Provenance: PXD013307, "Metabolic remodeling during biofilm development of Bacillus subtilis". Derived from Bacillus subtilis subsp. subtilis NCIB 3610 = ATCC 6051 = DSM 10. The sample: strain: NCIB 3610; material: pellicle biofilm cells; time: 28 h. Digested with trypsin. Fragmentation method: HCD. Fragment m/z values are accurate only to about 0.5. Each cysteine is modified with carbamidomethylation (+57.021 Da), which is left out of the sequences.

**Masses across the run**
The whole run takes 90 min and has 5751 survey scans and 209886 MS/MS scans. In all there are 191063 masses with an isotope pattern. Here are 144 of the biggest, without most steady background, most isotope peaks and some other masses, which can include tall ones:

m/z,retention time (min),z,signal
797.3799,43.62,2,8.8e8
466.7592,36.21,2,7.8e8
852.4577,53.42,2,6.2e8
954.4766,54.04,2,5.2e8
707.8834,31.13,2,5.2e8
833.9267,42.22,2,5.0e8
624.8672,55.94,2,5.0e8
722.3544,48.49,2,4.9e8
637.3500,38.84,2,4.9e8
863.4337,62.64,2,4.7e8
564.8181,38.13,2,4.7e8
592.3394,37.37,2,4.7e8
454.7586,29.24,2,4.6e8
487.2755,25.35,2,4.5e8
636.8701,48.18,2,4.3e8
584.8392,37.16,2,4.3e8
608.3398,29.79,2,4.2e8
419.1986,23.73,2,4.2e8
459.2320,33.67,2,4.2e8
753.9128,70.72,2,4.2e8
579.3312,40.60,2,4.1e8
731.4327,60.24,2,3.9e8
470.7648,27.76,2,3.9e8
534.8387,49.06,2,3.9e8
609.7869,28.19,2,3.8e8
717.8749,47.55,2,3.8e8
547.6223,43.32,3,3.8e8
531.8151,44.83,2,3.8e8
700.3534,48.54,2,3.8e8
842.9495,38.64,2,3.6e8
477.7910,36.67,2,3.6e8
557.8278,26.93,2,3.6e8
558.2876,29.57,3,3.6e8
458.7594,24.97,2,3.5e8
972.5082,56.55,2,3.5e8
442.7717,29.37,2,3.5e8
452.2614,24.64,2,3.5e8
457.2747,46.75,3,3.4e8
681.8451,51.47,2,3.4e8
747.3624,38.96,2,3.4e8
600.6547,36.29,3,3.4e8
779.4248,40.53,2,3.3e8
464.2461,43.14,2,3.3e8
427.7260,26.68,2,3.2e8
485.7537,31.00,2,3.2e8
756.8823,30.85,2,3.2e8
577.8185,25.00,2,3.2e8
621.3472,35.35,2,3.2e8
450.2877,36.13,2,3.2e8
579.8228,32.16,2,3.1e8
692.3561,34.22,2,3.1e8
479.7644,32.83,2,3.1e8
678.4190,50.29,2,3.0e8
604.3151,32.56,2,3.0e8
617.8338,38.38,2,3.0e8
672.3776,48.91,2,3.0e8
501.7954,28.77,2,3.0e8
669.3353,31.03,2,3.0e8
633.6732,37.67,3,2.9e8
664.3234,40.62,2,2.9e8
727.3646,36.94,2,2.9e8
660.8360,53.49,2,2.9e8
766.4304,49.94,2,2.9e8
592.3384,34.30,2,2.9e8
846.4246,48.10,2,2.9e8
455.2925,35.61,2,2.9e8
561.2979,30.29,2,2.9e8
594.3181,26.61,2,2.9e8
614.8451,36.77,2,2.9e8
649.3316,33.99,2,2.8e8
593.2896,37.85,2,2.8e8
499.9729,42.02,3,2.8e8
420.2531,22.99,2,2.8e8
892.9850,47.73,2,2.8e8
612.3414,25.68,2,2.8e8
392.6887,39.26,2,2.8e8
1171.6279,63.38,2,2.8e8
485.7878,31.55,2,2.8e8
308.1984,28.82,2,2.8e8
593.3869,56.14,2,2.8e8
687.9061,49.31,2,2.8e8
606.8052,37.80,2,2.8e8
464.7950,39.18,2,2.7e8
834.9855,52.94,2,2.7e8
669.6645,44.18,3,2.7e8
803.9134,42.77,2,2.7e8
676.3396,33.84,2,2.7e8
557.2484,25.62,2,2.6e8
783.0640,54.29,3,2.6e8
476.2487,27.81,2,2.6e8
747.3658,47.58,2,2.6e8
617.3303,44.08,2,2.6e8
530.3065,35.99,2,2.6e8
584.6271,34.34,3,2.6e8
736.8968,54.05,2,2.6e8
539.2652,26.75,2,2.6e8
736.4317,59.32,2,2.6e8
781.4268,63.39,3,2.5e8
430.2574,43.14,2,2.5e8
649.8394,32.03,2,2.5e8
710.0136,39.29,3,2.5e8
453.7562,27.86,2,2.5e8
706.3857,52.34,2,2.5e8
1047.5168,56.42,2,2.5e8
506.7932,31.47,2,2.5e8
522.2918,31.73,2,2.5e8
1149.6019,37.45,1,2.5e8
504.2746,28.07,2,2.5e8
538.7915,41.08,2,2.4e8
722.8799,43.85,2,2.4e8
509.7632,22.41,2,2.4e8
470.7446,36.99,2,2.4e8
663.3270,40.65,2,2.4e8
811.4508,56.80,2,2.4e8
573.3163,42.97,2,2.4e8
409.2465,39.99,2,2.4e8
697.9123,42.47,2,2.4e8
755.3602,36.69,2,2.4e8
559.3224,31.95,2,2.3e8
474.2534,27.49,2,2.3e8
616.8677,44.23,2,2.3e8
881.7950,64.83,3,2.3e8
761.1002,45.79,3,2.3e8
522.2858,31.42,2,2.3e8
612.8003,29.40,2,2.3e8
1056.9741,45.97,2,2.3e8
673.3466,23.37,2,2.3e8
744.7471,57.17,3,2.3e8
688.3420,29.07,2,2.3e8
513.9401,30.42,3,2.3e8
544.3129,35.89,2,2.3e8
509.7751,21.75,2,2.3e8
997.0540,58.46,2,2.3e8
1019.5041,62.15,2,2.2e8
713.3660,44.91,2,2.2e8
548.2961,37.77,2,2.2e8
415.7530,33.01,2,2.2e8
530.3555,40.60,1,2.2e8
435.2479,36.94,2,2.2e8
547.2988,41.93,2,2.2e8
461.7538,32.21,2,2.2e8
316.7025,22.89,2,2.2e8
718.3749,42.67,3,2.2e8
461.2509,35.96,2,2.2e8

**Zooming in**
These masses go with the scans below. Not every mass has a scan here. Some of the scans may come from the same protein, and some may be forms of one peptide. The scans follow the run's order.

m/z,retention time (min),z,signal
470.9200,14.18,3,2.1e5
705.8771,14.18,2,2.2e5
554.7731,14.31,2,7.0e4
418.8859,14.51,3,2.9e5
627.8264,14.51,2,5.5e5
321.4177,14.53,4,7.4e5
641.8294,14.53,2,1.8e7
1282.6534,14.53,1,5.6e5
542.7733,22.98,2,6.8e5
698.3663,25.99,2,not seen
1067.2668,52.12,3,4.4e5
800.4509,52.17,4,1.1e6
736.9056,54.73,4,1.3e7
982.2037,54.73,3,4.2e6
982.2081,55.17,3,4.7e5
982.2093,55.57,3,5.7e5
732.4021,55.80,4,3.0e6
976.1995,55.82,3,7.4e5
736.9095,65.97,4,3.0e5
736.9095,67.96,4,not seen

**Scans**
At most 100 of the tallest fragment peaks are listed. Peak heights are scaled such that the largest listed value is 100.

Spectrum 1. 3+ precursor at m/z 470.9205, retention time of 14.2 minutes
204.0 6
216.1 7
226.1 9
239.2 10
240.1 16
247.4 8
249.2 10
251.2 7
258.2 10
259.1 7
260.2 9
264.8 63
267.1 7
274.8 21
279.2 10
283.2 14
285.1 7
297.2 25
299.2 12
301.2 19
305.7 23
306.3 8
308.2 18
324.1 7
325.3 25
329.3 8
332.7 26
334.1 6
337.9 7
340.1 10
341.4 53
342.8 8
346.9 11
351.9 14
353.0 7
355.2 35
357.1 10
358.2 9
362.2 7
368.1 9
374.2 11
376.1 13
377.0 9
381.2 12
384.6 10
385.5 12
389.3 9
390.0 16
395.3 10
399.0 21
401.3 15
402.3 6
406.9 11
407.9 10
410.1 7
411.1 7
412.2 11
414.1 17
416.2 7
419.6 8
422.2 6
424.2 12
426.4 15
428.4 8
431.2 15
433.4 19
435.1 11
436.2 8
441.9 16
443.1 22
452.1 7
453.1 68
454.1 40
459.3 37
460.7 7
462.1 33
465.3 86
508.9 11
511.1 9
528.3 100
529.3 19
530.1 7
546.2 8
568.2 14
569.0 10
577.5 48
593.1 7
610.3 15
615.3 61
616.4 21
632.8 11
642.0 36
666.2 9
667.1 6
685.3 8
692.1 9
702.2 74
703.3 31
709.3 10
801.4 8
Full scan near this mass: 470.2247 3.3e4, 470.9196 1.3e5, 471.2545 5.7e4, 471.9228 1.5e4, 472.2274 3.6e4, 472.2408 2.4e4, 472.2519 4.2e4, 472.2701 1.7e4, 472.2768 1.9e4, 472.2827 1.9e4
Top candidate: KEHTNVSSPQKR
Confidence: 99%
Protein: Small ribosomal subunit protein uS12 (rpsL, P21472)
Peak assignments: y3 = 431.2; y4 = 528.3; y4^2+ = 264.8; y5 = 615.3; y6 = 702.2; y6^2+ = 351.9; y7 = 801.4; y7^2+ = 401.3; y9^2+ = 508.9; y10^2+ = 577.5; y11^2+ = 642.0; b2 = 258.2; b3 = 395.3; b5 = 610.3; b6 = 709.3; b6^2+ = 355.2; b7^2+ = 399.0; y4 isotope = 529.3; y5 isotope = 616.4; y6 isotope = 703.3

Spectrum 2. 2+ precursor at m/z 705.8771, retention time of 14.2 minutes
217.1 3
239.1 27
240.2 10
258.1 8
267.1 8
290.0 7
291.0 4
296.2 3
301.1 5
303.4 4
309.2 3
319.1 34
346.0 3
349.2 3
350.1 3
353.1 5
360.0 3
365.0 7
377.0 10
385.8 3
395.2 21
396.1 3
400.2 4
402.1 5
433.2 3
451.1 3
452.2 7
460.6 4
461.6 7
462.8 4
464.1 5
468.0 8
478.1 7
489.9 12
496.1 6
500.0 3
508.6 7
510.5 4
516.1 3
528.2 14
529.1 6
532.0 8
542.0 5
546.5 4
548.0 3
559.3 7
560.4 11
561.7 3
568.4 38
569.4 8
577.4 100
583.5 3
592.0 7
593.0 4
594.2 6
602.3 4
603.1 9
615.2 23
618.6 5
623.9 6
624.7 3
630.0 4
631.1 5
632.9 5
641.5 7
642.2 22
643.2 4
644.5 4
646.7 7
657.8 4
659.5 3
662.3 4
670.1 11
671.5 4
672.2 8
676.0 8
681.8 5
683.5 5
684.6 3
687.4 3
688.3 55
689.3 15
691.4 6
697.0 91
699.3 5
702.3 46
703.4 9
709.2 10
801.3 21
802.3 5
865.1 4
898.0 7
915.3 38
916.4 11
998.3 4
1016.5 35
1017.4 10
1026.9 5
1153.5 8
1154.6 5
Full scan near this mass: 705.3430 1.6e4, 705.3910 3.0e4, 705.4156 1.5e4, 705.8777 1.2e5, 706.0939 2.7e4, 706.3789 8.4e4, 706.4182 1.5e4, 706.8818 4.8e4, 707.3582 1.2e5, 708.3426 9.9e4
The same neutral mass as scan 1, in a different charge state and at about the same time. The peaks in common include that scan's b3, b6, y4, y5, y6, y7, y10^2+ and y11^2+.
Top candidate: KEHTNVSSPQKR
Confidence: 99%
Protein: Small ribosomal subunit protein uS12 (rpsL, P21472)
Peak assignments: y4 = 528.2; y5 = 615.2; y6 = 702.3; y7 = 801.3; y8 = 915.3; y9 = 1016.5; y10 = 1153.5; y10^2+ = 577.4; y11^2+ = 642.2; b2 = 258.1; b3 = 395.2; b4 = 496.1; b6 = 709.2; b3-H2O = 377.0; b4-H2O = 478.1; a4 = 468.0; parent-H2O^2+ = 697.0; b3 isotope = 396.1; y4 isotope = 529.1; y6 isotope = 703.4; y7 isotope = 802.3; y8 isotope = 916.4; y9 isotope = 1017.4; y10 isotope = 1154.6

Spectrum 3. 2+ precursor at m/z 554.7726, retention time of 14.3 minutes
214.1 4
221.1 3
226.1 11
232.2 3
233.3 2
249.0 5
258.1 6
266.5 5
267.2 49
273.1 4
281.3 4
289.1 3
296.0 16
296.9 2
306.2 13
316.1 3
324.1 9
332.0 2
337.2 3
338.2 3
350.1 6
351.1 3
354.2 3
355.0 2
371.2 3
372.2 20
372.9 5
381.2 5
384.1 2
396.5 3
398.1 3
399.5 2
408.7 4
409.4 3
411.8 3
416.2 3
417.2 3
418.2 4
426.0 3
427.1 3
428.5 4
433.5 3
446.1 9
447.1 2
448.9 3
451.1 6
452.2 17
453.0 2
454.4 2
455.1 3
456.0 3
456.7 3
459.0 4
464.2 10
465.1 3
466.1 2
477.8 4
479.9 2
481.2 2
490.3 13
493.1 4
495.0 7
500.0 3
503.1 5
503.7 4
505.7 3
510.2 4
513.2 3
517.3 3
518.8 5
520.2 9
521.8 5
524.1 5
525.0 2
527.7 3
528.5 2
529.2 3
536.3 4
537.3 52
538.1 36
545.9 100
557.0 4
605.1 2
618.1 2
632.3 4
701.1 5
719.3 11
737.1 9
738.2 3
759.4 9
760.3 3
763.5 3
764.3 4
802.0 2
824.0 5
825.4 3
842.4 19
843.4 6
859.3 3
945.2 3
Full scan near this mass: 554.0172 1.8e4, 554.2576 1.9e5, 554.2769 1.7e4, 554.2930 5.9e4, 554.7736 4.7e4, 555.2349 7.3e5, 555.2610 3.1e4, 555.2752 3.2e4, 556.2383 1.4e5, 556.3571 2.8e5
Top candidate: EHT(-h2o)NVSSPQK
Confidence: 90%
Protein: Small ribosomal subunit protein uS12 (rpsL, P21472)
Peak assignments: y3 = 372.2; y7 = 759.4; y8 = 842.4; y9^2+ = 490.3; b2 = 267.2; b3 = 350.1; b4 = 464.2; y2-NH3 = 258.1; y3-H2O = 354.2; y5-NH3 = 529.2; y8-NH3 = 825.4; b2-H2O = 249.0; b4-H2O = 446.1; b7-H2O = 719.3; parent-H2O^2+ = 545.9; b4 isotope = 465.1; y7 isotope = 760.3; y8 isotope = 843.4

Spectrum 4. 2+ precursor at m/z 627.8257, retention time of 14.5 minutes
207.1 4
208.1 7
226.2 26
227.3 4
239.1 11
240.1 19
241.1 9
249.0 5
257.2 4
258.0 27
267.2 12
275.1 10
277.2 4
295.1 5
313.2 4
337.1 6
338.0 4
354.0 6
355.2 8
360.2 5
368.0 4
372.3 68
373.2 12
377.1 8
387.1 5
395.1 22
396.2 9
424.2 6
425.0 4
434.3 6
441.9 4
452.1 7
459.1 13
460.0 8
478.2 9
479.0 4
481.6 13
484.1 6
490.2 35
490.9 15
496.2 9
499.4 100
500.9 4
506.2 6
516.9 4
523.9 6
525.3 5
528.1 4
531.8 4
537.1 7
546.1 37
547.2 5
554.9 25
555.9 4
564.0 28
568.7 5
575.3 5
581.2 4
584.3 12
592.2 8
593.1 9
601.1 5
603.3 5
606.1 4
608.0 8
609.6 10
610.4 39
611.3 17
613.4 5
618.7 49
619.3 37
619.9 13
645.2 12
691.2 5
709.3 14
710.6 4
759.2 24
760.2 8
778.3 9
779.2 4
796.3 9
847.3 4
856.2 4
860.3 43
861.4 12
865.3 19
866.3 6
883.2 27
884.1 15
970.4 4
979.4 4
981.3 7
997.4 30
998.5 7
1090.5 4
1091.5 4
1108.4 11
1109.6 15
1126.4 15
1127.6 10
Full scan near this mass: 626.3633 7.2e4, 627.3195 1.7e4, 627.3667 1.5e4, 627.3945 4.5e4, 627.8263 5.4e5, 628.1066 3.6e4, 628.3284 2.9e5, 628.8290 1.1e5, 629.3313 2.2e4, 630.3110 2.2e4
Compared with scan 2, the neutral mass is about 156.10 Da lighter. The peaks in common include that scan's b2, b3, b4 and b6. Shifted by that mass: that scan's y4 to 372.3 (y3 here), y5 to 459.1 (y4 here), y6 to 546.1 (y5 here), y7 to 645.2 (y6 here), y8 to 759.2 (y7 here).
Top candidate: KEHTNVSSPQK
Confidence: 99%
Protein: Small ribosomal subunit protein uS12 (rpsL, P21472)
Peak assignments: y2 = 275.1; y3 = 372.3; y4 = 459.1; y5 = 546.1; y6 = 645.2; y7 = 759.2; y8 = 860.3; y9 = 997.4; y9^2+ = 499.4; y10 = 1126.4; b2 = 258.0; b3 = 395.1; b4 = 496.2; b5 = 610.4; b6 = 709.3; b7 = 796.3; b10 = 1108.4; y2-H2O = 257.2; y5-H2O = 528.1; y9-H2O = 979.4; b2-H2O = 240.1; b3-H2O = 377.1; b4-H2O = 478.2; b5-H2O = 592.2; b5-NH3 = 593.1; b6-H2O = 691.2; b7-H2O = 778.3; b8-H2O = 865.3; b10-H2O = 1090.5; b10-NH3 = 1091.5; b10^2+ or y10-H2O^2+ = 554.9; parent-H2O^2+ = 618.7; y3 isotope = 373.2; y5 isotope = 547.2; b5 isotope = 611.3; y7 isotope = 760.2; y8 isotope = 861.4; y9 isotope = 998.5; y10 isotope = 1127.6

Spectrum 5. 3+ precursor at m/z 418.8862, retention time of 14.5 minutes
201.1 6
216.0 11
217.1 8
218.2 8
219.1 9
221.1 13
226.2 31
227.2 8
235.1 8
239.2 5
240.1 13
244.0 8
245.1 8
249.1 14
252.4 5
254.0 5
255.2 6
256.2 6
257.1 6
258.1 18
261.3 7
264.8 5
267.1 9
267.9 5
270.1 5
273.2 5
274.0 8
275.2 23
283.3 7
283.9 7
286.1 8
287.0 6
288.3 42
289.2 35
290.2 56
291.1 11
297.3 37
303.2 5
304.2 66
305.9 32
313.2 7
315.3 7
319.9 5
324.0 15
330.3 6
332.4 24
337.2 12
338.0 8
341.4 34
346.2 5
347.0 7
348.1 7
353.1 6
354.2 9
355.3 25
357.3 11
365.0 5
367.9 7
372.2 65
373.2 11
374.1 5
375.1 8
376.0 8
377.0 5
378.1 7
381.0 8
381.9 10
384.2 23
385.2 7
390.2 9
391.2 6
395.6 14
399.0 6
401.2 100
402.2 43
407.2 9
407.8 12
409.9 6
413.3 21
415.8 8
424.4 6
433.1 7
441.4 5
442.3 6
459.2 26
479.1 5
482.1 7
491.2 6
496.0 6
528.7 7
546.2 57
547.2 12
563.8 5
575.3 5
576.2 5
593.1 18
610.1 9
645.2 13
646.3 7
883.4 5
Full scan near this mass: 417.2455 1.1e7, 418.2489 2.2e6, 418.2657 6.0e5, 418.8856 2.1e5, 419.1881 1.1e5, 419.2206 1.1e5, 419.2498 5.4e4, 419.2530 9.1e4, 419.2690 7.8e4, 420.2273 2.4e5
The same neutral mass as scan 4, at another charge and at about the same time. Recurring here: that scan's b2, b5, y2, y3, y4, y5 and y6.
Top candidate: KEHTNVSSPQK
Confidence: 99%
Protein: Small ribosomal subunit protein uS12 (rpsL, P21472)
Peak assignments: y2 = 275.2; y3 = 372.2; y4 = 459.2; y5 = 546.2; y6 = 645.2; b2 = 258.1; b5 = 610.1; b5^2+ = 305.9; b6^2+ = 355.3; b8 = 883.4; y3-H2O = 354.2; b2-H2O = 240.1; y3 isotope = 373.2; y5 isotope = 547.2; y6 isotope = 646.3

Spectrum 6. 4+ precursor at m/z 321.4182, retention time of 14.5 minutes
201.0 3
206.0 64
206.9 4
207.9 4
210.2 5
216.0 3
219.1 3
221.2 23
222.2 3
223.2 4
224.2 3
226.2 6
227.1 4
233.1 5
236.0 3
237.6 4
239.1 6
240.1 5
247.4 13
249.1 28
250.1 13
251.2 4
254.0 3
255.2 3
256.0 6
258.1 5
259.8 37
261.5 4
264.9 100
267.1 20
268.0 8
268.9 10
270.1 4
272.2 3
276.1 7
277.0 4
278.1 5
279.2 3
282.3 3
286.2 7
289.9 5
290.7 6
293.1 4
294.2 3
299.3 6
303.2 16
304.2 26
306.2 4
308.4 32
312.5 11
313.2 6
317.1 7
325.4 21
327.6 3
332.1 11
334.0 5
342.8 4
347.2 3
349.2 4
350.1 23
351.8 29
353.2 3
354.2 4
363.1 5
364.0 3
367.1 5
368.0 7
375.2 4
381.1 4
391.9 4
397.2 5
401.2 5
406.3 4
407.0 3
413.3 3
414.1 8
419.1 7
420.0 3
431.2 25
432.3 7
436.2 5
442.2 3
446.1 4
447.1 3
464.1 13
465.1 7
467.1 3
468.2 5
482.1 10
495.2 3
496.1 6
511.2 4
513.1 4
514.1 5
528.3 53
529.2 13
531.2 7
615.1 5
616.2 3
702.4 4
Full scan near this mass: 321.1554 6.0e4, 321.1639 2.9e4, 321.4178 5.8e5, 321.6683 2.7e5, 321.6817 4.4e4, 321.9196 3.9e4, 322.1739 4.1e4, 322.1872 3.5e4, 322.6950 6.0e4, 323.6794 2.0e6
Compared with scan 2, the neutral mass is about 128.10 Da lighter. Shared peaks include that scan's y4 and y6. Moved by the same mass: that scan's b3 to 267.1 (b2 here).
Top candidate: EHTNVSSPQKR
Confidence: 99%
Protein: Small ribosomal subunit protein uS12 (rpsL, P21472)
Peak assignments: y2 = 303.2; y3 = 431.2; y4 = 528.3; y4^2+ = 264.9; y5^2+ = 308.4; y5^3+ = 206.0; y6 = 702.4; y6^2+ = 351.8; b2 = 267.1; b4 = 482.1; y3-NH3 = 414.1; b2-H2O = 249.1; b3-H2O = 350.1; b4-H2O = 464.1; y3 isotope = 432.3; y4 isotope = 529.2

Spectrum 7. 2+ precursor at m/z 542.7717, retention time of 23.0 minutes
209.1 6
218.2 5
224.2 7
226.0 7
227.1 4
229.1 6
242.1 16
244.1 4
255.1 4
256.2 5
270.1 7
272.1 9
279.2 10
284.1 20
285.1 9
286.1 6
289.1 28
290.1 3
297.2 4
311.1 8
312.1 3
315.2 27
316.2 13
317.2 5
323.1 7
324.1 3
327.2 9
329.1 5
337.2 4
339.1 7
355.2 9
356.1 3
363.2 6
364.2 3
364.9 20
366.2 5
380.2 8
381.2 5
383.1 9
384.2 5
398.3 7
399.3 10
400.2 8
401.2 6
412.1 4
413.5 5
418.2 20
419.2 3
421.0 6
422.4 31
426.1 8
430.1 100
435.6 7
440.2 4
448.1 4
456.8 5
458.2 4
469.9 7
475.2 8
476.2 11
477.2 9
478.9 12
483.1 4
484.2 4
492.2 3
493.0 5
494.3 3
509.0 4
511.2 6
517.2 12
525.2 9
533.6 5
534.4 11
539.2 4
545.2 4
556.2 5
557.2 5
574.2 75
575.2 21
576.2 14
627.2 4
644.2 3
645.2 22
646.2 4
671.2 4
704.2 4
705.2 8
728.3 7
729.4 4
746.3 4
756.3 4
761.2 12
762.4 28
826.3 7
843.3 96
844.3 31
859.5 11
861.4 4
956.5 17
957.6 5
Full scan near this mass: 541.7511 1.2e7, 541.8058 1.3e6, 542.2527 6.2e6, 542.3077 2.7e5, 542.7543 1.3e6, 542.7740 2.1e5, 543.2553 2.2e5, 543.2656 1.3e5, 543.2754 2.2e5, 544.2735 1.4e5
Top candidate: GALD(-h2o)TAGVENR
Confidence: 70%
Could also be: GALDT(-h2o)AGVENR [15%]
The fragments leave the site open.
Protein: Small ribosomal subunit protein uS12 (rpsL, P21472)
Peak assignments under the best match: y2 = 289.1; y3 = 418.2; y4 = 517.2; y5 = 574.2; y6 = 645.2; y7 = 746.3; y8 = 843.3; y8^2+ = 422.4; y9 = 956.5; y9^2+ = 478.9; b3 = 242.1; b4 = 339.1; b5 = 440.2; b6 = 511.2; y2-NH3 = 272.1; y5-H2O = 556.2; b3-H2O = 224.2; a4 = 311.1; y3 isotope = 419.2; y5 isotope = 575.2; y6 isotope = 646.2; y8 isotope = 844.3; y9 isotope = 957.6

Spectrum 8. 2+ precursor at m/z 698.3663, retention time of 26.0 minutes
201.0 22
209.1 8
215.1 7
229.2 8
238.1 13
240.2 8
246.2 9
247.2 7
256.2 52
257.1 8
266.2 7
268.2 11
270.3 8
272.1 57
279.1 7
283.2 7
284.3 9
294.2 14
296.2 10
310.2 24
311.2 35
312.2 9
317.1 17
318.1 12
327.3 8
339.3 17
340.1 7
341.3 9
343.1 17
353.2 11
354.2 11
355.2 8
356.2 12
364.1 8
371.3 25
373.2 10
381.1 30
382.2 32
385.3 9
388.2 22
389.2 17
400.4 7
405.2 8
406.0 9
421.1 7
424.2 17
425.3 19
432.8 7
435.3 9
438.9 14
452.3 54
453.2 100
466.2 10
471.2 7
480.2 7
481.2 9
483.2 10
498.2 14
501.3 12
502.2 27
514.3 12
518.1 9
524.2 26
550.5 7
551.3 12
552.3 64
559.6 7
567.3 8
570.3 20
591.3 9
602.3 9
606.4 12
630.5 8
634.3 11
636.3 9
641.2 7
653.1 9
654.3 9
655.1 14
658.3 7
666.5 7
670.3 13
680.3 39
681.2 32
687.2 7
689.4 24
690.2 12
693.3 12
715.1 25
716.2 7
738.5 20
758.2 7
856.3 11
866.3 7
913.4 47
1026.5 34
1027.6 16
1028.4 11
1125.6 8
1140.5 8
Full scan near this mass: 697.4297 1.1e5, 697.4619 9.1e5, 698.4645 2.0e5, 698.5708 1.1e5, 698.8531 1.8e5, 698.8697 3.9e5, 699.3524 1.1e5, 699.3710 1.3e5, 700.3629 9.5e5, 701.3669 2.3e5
Top candidate: SPALNK(but)GYNSFK
Confidence: 90%
Protein: Small ribosomal subunit protein uS12 (rpsL, P21472)
Peak assignments: y2 = 294.2; y3 = 381.1; y5 = 658.3; y6 = 715.1; y7 = 913.4; y8^2+ = 514.3; y9 = 1140.5; y10^2+ = 606.4; b3 = 256.2; b5 = 483.2; b7 = 738.5; y3-NH3 = 364.1; y5-NH3 = 641.2; b3-H2O = 238.1; b5-NH3 = 466.2; a4 or b6^2+ = 341.3; parent-H2O^2+ = 689.4; y6 isotope = 716.2

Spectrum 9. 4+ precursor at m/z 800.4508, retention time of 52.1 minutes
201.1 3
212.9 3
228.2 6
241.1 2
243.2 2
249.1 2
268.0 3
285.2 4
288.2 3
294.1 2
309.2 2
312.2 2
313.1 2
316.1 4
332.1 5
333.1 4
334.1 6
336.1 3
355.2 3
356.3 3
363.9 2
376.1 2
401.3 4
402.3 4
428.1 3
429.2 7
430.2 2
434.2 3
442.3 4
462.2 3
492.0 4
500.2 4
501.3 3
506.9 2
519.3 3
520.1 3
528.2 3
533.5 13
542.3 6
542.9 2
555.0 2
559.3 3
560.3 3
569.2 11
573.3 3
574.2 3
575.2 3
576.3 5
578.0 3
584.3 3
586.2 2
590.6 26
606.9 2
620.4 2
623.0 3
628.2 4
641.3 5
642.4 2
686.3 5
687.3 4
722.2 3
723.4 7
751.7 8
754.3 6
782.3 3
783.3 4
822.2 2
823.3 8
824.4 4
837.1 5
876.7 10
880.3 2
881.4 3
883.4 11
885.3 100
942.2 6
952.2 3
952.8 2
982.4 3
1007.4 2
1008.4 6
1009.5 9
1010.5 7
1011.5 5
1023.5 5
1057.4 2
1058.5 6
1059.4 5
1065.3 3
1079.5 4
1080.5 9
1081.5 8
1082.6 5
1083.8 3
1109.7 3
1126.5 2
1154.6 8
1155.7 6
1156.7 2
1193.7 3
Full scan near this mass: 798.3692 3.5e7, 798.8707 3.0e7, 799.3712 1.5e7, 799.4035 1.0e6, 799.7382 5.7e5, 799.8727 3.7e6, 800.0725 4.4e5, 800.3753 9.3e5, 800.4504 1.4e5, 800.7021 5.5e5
Top candidate: VRLTNGIEVTAYIPGIGHNLQEHSVVLIR
Confidence: 99%
Protein: Small ribosomal subunit protein uS12 (rpsL, P21472)
Peak assignments: y2 = 288.2; y3 = 401.3; y4 = 500.2; y6 = 686.3; y7 = 823.3; y9 = 1080.5; y10 = 1193.7; y13^2+ = 751.7; y16^2+ = 885.3; y16^3+ = 590.6; y19^2+ = 1058.5; b6 = 641.3; b7 = 754.3; b8 = 883.4; b9 = 982.4; y16-NH3^2+ = 876.7; b6 isotope = 642.4; y7 isotope = 824.4; y9 isotope = 1081.5

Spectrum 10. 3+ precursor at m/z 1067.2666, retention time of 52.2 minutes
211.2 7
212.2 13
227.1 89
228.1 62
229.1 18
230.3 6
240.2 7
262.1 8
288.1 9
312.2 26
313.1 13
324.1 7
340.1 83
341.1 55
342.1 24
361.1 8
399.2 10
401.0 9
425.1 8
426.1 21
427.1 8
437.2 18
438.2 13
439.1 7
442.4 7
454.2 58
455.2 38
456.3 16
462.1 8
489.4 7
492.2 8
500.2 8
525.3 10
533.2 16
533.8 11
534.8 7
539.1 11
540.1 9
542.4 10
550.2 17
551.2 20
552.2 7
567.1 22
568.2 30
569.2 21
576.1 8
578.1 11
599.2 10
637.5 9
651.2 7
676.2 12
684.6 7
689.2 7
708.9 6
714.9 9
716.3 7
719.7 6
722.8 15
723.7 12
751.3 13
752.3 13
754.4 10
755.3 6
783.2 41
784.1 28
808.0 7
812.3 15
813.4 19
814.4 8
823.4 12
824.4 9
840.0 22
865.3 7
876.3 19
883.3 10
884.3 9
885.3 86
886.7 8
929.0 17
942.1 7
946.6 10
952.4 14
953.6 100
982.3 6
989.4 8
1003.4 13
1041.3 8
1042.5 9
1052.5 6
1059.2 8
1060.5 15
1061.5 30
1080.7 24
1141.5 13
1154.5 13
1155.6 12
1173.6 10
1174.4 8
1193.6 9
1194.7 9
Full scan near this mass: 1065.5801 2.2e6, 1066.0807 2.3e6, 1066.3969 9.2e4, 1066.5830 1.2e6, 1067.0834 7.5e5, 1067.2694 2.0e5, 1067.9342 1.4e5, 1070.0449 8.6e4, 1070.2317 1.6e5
Top candidate: VRLTNGIEVTAYIPGIGHNLQEHSVVLIR with an M+1 precursor
Confidence: 98%
Protein: Small ribosomal subunit protein uS12 (rpsL, P21472)
Peak assignments: y2 = 288.1; y4 = 500.2; y5 = 599.2; y7 = 823.4; y8 = 952.4; y9 = 1080.7; y10 = 1193.6; y14^2+ = 808.0; y16^2+ = 885.3; b7 = 754.4; b8 = 883.3; b10^2+ = 542.4; b11 = 1154.5; b18^2+ = 946.6; b7 isotope = 755.3; b11 isotope = 1155.6; y10 isotope = 1194.7

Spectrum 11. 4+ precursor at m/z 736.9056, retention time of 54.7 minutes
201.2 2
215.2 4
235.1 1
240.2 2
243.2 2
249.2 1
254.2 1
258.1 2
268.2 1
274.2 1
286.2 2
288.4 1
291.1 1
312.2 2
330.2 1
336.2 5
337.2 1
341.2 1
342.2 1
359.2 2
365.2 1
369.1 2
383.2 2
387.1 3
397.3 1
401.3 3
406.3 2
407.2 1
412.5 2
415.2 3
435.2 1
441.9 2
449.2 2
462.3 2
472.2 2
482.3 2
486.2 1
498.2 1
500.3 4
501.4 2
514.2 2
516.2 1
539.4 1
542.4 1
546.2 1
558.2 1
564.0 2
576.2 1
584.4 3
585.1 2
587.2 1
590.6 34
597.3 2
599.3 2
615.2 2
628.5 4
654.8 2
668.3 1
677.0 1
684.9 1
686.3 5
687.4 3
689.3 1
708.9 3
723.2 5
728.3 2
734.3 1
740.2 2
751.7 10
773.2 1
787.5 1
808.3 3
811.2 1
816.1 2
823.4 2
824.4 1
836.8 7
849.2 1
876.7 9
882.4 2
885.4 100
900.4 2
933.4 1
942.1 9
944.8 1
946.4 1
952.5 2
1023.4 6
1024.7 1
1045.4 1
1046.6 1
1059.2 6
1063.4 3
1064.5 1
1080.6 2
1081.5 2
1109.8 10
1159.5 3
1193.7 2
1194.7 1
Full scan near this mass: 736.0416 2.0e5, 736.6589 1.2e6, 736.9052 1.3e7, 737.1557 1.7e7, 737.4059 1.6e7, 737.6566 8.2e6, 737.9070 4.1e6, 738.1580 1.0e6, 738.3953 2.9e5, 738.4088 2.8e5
Relative to scan 9, this peptide measures about 254.18 Da lighter. The peaks in common include scan 9's y3, y4, y6, y7, y13^2+, y16^2+ and y16^3+.
Top candidate: LTNGIEVTAYIPGIGHN(deam)LQEHSVVLIR
Confidence: 60%
Could also be: LTN(deam)GIEVTAYIPGIGHNLQEHSVVLIR [30%]
The fragments leave the site open.
Protein: Small ribosomal subunit protein uS12 (rpsL, P21472)
Peak assignments under the best match: y3 = 401.3; y4 = 500.3; y6 = 686.3; y7 = 823.4; y8 = 952.5; y13^2+ = 751.7; y16^2+ = 885.4; y16^3+ = 590.6; y17^2+ = 942.1; y19^2+ = 1059.2; y20^2+ = 1109.8; y21^2+ = 1159.5; b2 = 215.2; b4-NH3 = 369.1; b9-NH3 = 882.4; b17^2+ or y16-H2O^2+ = 876.7; y6 isotope = 687.4; y7 isotope = 824.4

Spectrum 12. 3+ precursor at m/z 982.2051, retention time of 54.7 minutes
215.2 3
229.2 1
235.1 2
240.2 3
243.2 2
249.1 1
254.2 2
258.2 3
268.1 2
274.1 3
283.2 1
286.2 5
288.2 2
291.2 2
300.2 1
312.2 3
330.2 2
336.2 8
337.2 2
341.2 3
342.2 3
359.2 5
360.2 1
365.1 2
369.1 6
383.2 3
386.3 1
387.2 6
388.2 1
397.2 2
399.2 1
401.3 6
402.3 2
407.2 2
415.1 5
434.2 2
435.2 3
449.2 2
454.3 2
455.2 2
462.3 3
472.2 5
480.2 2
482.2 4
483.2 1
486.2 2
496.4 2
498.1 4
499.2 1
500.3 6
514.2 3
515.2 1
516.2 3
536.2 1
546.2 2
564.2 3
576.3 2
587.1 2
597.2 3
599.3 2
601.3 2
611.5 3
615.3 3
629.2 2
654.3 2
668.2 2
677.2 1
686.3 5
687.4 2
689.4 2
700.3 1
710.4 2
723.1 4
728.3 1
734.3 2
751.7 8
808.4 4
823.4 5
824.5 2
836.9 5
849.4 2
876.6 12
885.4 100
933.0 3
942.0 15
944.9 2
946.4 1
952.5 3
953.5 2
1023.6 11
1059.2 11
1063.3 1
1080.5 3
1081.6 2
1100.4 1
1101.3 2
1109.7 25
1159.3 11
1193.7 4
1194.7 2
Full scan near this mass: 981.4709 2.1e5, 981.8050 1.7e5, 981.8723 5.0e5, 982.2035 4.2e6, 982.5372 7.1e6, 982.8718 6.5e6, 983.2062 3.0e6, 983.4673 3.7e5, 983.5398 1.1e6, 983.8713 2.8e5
Top candidate: LTNGIEVTAYIPGIGHN(deam)LQEHSVVLIR
Confidence: 50%
Protein: Small ribosomal subunit protein uS12 (rpsL, P21472), if the peptide is right
Peak assignments: y3 = 401.3; y4 = 500.3; y5 = 599.3; y6 = 686.3; y7 = 823.4; y8 = 952.5; y9 = 1080.5; y10 = 1193.7; y13^2+ = 751.7; y14^2+ = 808.4; y15^2+ = 836.9; y16^2+ = 885.4; y17^2+ = 942.0; y18^2+ = 1023.6; y19^2+ = 1059.2; y20^2+ = 1109.7; y21^2+ = 1159.3; b2 = 215.2; y3-H2O = 383.2; b4-NH3 = 369.1; b7-NH3 = 710.4; b17^2+ or y16-H2O^2+ = 876.6; y3 isotope = 402.3; y6 isotope = 687.4; y7 isotope = 824.5; y8 isotope = 953.5; y9 isotope = 1081.6; y10 isotope = 1194.7

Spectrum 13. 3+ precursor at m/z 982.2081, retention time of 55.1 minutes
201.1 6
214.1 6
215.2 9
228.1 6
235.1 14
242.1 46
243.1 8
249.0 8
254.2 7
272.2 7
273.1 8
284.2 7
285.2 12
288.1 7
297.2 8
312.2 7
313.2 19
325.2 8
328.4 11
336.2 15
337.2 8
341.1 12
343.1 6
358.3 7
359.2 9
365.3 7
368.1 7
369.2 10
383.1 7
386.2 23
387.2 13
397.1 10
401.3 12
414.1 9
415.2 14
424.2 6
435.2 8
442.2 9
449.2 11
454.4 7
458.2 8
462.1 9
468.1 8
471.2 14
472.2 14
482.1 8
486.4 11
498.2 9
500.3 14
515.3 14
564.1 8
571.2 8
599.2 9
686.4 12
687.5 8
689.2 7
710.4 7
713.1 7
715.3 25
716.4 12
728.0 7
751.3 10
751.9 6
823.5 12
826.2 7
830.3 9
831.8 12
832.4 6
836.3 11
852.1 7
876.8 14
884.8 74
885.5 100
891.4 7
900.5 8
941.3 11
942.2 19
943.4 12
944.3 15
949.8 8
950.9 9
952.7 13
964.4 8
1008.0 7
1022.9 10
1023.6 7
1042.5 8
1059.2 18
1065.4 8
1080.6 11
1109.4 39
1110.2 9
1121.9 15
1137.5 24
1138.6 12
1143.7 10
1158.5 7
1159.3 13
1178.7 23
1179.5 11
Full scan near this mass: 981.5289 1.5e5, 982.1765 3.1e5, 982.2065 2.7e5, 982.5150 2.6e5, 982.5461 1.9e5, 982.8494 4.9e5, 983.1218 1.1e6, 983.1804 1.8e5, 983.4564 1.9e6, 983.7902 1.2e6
Top candidate: LTN(deam)GIEVTAYIPGIGHNLQEHSVVLIR
Confidence: 35%
Could also be: LTNGIEVTAYIPGIGHN(deam)LQEHSVVLIR [25%]; LTNGIEVTAYIPGIGHNLQEHSVVLIR with an M+1 precursor [10%]
Protein: Small ribosomal subunit protein uS12 (rpsL, P21472), if the peptide is right
Peak assignments under the best match: y2 = 288.1; y3 = 401.3; y3^2+ = 201.1; y5 = 599.2; y6 = 686.4; y7 = 823.5; y8 = 952.7; y9 = 1080.6; y15^2+ = 836.3; y16^2+ = 884.8; y20^2+ = 1109.4; b2 = 215.2; b9 = 900.5; b3-H2O = 312.2; b3-NH3 = 313.2; b4-H2O = 369.2; b7-H2O = 710.4; y4 or b5 = 500.3; y13^2+ or b15^2+ = 751.3

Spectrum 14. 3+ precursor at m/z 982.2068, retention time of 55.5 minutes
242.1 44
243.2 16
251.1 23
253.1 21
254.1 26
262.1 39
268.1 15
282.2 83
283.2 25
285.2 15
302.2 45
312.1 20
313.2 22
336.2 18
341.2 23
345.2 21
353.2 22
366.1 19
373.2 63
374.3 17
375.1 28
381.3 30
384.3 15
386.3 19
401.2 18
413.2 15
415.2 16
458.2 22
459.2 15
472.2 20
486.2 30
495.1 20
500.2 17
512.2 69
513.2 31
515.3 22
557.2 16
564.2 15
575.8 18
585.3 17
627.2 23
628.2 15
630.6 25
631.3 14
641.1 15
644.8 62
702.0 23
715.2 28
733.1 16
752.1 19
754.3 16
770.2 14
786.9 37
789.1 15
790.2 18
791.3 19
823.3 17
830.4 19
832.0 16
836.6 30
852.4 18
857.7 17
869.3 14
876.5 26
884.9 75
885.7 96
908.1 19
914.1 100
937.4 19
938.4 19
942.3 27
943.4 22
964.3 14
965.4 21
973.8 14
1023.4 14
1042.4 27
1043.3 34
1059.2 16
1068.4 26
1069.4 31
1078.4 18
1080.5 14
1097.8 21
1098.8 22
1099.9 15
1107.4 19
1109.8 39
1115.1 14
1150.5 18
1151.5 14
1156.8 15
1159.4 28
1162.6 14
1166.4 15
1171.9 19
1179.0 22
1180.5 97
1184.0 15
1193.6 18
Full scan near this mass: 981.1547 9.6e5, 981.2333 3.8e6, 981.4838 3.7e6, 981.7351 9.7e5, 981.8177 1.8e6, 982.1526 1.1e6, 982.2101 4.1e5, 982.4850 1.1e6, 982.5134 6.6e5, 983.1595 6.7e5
Relative to scan 9, this peptide measures about 254.18 Da lighter. Recurring here: that scan's y3, y9, y10, y13^2+ and y16^2+.
Top candidate: LTNGIEVTAYIPGIGHN(deam)LQEHSVVLIR
Confidence: 90%
Protein: Small ribosomal subunit protein uS12 (rpsL, P21472)
Peak assignments: y3 = 401.2; y9 = 1080.5; y10 = 1193.6; y13^2+ = 752.1; y16^2+ = 885.7; y17^2+ = 942.3; y19^2+ = 1059.2; y20^2+ = 1109.8; y21^2+ = 1159.4; b4 = 386.3; b17^2+ or y16-H2O^2+ = 876.5

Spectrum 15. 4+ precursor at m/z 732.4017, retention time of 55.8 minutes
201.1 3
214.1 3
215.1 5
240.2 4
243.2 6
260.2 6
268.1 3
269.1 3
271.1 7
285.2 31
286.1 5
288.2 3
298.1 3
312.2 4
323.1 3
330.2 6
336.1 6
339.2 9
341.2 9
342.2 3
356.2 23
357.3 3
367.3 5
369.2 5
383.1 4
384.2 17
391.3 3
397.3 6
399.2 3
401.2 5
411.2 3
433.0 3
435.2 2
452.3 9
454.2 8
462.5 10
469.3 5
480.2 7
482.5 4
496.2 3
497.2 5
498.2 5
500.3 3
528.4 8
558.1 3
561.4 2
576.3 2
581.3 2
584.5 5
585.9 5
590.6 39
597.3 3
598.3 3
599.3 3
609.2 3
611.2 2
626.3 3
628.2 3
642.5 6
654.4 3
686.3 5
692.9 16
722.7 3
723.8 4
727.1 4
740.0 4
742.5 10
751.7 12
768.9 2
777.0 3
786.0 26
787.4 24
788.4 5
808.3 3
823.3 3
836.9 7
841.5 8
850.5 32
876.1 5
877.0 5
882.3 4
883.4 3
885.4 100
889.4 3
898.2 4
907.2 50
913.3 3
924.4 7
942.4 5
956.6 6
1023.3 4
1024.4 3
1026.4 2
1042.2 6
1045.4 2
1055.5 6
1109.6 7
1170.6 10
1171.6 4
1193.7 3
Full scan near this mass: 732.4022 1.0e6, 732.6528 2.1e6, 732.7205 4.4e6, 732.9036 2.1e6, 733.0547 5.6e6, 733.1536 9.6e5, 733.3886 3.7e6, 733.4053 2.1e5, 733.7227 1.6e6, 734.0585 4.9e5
Against scan 14, this peptide measures about 18.02 Da lighter. Shared peaks include that scan's y3, y10, y13^2+ and y16^2+.
Top candidate: LTN(-nh3)GIEVTAYIPGIGHNLQEHSVVLIR
Confidence: 70%
Protein: Small ribosomal subunit protein uS12 (rpsL, P21472), if the peptide is right
Peak assignments: y2 = 288.2; y3 = 401.2; y4 = 500.3; y10 = 1193.7; y13^2+ = 751.7; y16^2+ = 885.4; y16^3+ = 590.6; b2 = 215.1; b3 = 312.2; b4 = 369.2; y3-NH3 = 384.2; a4 = 341.2

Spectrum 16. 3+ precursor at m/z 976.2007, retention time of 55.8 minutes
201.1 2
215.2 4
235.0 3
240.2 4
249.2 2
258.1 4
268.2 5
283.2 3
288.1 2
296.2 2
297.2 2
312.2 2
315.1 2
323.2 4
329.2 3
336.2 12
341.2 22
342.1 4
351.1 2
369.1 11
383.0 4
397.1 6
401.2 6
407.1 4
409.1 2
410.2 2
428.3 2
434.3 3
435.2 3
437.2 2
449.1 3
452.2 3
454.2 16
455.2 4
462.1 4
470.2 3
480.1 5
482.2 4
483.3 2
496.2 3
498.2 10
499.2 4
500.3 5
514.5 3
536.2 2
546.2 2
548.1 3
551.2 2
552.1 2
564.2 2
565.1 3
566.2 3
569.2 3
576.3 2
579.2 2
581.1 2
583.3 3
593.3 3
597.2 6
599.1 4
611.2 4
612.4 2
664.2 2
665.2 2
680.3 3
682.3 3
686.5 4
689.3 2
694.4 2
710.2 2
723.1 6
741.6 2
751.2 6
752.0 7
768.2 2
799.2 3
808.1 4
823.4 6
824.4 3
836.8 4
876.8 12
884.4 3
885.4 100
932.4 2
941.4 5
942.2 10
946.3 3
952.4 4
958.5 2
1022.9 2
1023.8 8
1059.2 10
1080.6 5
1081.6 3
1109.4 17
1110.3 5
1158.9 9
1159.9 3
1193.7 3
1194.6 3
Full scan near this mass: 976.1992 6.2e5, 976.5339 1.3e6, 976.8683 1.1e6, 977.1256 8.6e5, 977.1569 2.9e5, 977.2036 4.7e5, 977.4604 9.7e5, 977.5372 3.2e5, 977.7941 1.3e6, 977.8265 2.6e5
Top candidate: unassigned

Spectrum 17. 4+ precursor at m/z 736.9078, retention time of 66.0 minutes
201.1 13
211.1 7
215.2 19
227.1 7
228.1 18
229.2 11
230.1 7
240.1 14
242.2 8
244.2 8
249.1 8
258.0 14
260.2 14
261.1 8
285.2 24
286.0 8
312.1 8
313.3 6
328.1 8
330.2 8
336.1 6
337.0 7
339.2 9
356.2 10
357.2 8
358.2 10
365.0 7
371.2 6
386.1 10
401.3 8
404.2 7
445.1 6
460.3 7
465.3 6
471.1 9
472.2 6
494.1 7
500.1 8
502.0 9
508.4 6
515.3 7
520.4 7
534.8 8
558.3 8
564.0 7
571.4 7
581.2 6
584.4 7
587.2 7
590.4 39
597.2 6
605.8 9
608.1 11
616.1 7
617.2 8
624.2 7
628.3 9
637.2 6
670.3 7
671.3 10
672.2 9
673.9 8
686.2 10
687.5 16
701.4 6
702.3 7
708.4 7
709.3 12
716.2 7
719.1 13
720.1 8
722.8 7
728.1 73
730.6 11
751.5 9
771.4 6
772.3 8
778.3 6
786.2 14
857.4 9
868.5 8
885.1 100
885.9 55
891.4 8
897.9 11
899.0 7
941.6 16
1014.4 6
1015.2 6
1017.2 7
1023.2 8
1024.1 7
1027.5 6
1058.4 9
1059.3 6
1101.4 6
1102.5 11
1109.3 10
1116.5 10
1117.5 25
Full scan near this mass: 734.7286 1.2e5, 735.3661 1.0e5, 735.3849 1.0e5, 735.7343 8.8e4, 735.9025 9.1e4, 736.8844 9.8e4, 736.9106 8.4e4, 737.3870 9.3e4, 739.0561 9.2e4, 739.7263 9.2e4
Top candidate: LTNGIEVTAYIPGIGHNLQEHSVVLIR with an M+1 precursor
Confidence: 85%
Protein: Small ribosomal subunit protein uS12 (rpsL, P21472)
Peak assignments: y3 = 401.3; y13^2+ = 751.5; y15^3+ = 558.3; y16^2+ = 885.1; y16^3+ = 590.4; y17^2+ = 941.6; y18^2+ = 1023.2; y20^2+ = 1109.3; b2 = 215.2; b4 = 386.1; b6 = 628.3; a4 = 358.2

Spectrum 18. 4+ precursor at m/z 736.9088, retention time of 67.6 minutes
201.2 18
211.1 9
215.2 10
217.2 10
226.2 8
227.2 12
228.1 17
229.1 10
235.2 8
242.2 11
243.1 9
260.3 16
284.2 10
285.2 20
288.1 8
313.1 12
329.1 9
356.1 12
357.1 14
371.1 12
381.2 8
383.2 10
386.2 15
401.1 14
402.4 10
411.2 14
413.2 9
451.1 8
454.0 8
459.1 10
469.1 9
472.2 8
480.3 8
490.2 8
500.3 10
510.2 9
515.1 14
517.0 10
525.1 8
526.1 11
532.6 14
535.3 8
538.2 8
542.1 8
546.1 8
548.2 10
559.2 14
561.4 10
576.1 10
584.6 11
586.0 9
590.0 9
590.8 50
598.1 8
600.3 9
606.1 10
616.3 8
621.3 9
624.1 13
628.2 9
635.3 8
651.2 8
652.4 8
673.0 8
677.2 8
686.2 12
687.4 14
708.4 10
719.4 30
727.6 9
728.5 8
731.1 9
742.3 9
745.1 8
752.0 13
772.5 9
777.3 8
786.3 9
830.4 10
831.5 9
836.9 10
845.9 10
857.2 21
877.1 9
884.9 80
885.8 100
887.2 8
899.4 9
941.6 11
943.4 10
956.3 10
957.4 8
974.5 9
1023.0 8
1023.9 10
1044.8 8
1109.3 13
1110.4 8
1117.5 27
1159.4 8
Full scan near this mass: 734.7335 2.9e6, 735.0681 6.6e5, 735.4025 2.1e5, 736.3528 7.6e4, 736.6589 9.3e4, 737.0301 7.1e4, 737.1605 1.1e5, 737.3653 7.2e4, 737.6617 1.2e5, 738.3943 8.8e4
Top candidate: LTNGIEVTAYIPGIGHNLQEHSVVLIR with an M+1 precursor
Confidence: 55%
Could also be: LTNGIEVTAYIPGIGHN(deam)LQEHSVVLIR [20%]; LTNGIEVTAYIPGIGHNLQ(deam)EHSVVLIR [15%]
Protein: Small ribosomal subunit protein uS12 (rpsL, P21472)
Peak assignments under the best match: y2 = 288.1; y3 = 401.1; y4 = 500.3; y6 = 686.2; y16^2+ = 884.9; y16^3+ = 590.8; y17^2+ = 941.6; y18^2+ = 1023.0; y20^2+ = 1109.3; b2 = 215.2; b3 = 329.1; b4 = 386.2; b9 = 899.4; b6 or y17^3+ = 628.2

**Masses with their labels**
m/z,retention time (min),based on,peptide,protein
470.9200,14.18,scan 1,KEHTNVSSPQKR,rpsL
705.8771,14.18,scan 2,KEHTNVSSPQKR,rpsL
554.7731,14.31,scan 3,EHT(-h2o)NVSSPQK,rpsL
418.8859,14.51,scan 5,KEHTNVSSPQK,rpsL
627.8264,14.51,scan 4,KEHTNVSSPQK,rpsL
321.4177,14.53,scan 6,EHTNVSSPQKR,rpsL
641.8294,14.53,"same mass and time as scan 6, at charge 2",EHTNVSSPQKR,rpsL
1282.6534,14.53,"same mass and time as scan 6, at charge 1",EHTNVSSPQKR,rpsL
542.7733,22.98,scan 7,GALD(-h2o)TAGVENR (site uncertain),rpsL
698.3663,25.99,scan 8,SPALNK(but)GYNSFK,rpsL
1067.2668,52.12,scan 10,VRLTNGIEVTAYIPGIGHNLQEHSVVLIR with an M+1 precursor,rpsL
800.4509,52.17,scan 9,VRLTNGIEVTAYIPGIGHNLQEHSVVLIR,rpsL
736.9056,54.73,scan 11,LTNGIEVTAYIPGIGHN(deam)LQEHSVVLIR (site uncertain),rpsL
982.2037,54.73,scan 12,LTNGIEVTAYIPGIGHN(deam)LQEHSVVLIR (only a guess),"rpsL, if the peptide is right"
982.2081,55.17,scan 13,LTN(deam)GIEVTAYIPGIGHNLQEHSVVLIR (only a guess),"rpsL, if the peptide is right"
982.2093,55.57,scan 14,LTNGIEVTAYIPGIGHN(deam)LQEHSVVLIR,rpsL
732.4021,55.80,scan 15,LTN(-nh3)GIEVTAYIPGIGHNLQEHSVVLIR (uncertain),"rpsL, if the peptide is right"
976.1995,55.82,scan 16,unlabelled,-
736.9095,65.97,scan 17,LTNGIEVTAYIPGIGHNLQEHSVVLIR with an M+1 precursor,rpsL
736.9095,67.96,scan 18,LTNGIEVTAYIPGIGHNLQEHSVVLIR with an M+1 precursor (modification uncertain),rpsL

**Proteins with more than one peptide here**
- Scans 1, 2, 3, 4, 5, 6, 7, 8, 9, 10, 11, 14, 17 and 18: 8 peptides of Small ribosomal subunit protein uS12 (rpsL, P21472). These scans cover residues 21-44, 68-96 and 113-123 of its 138 residues. Scans 12, 13 and 15 may belong here too.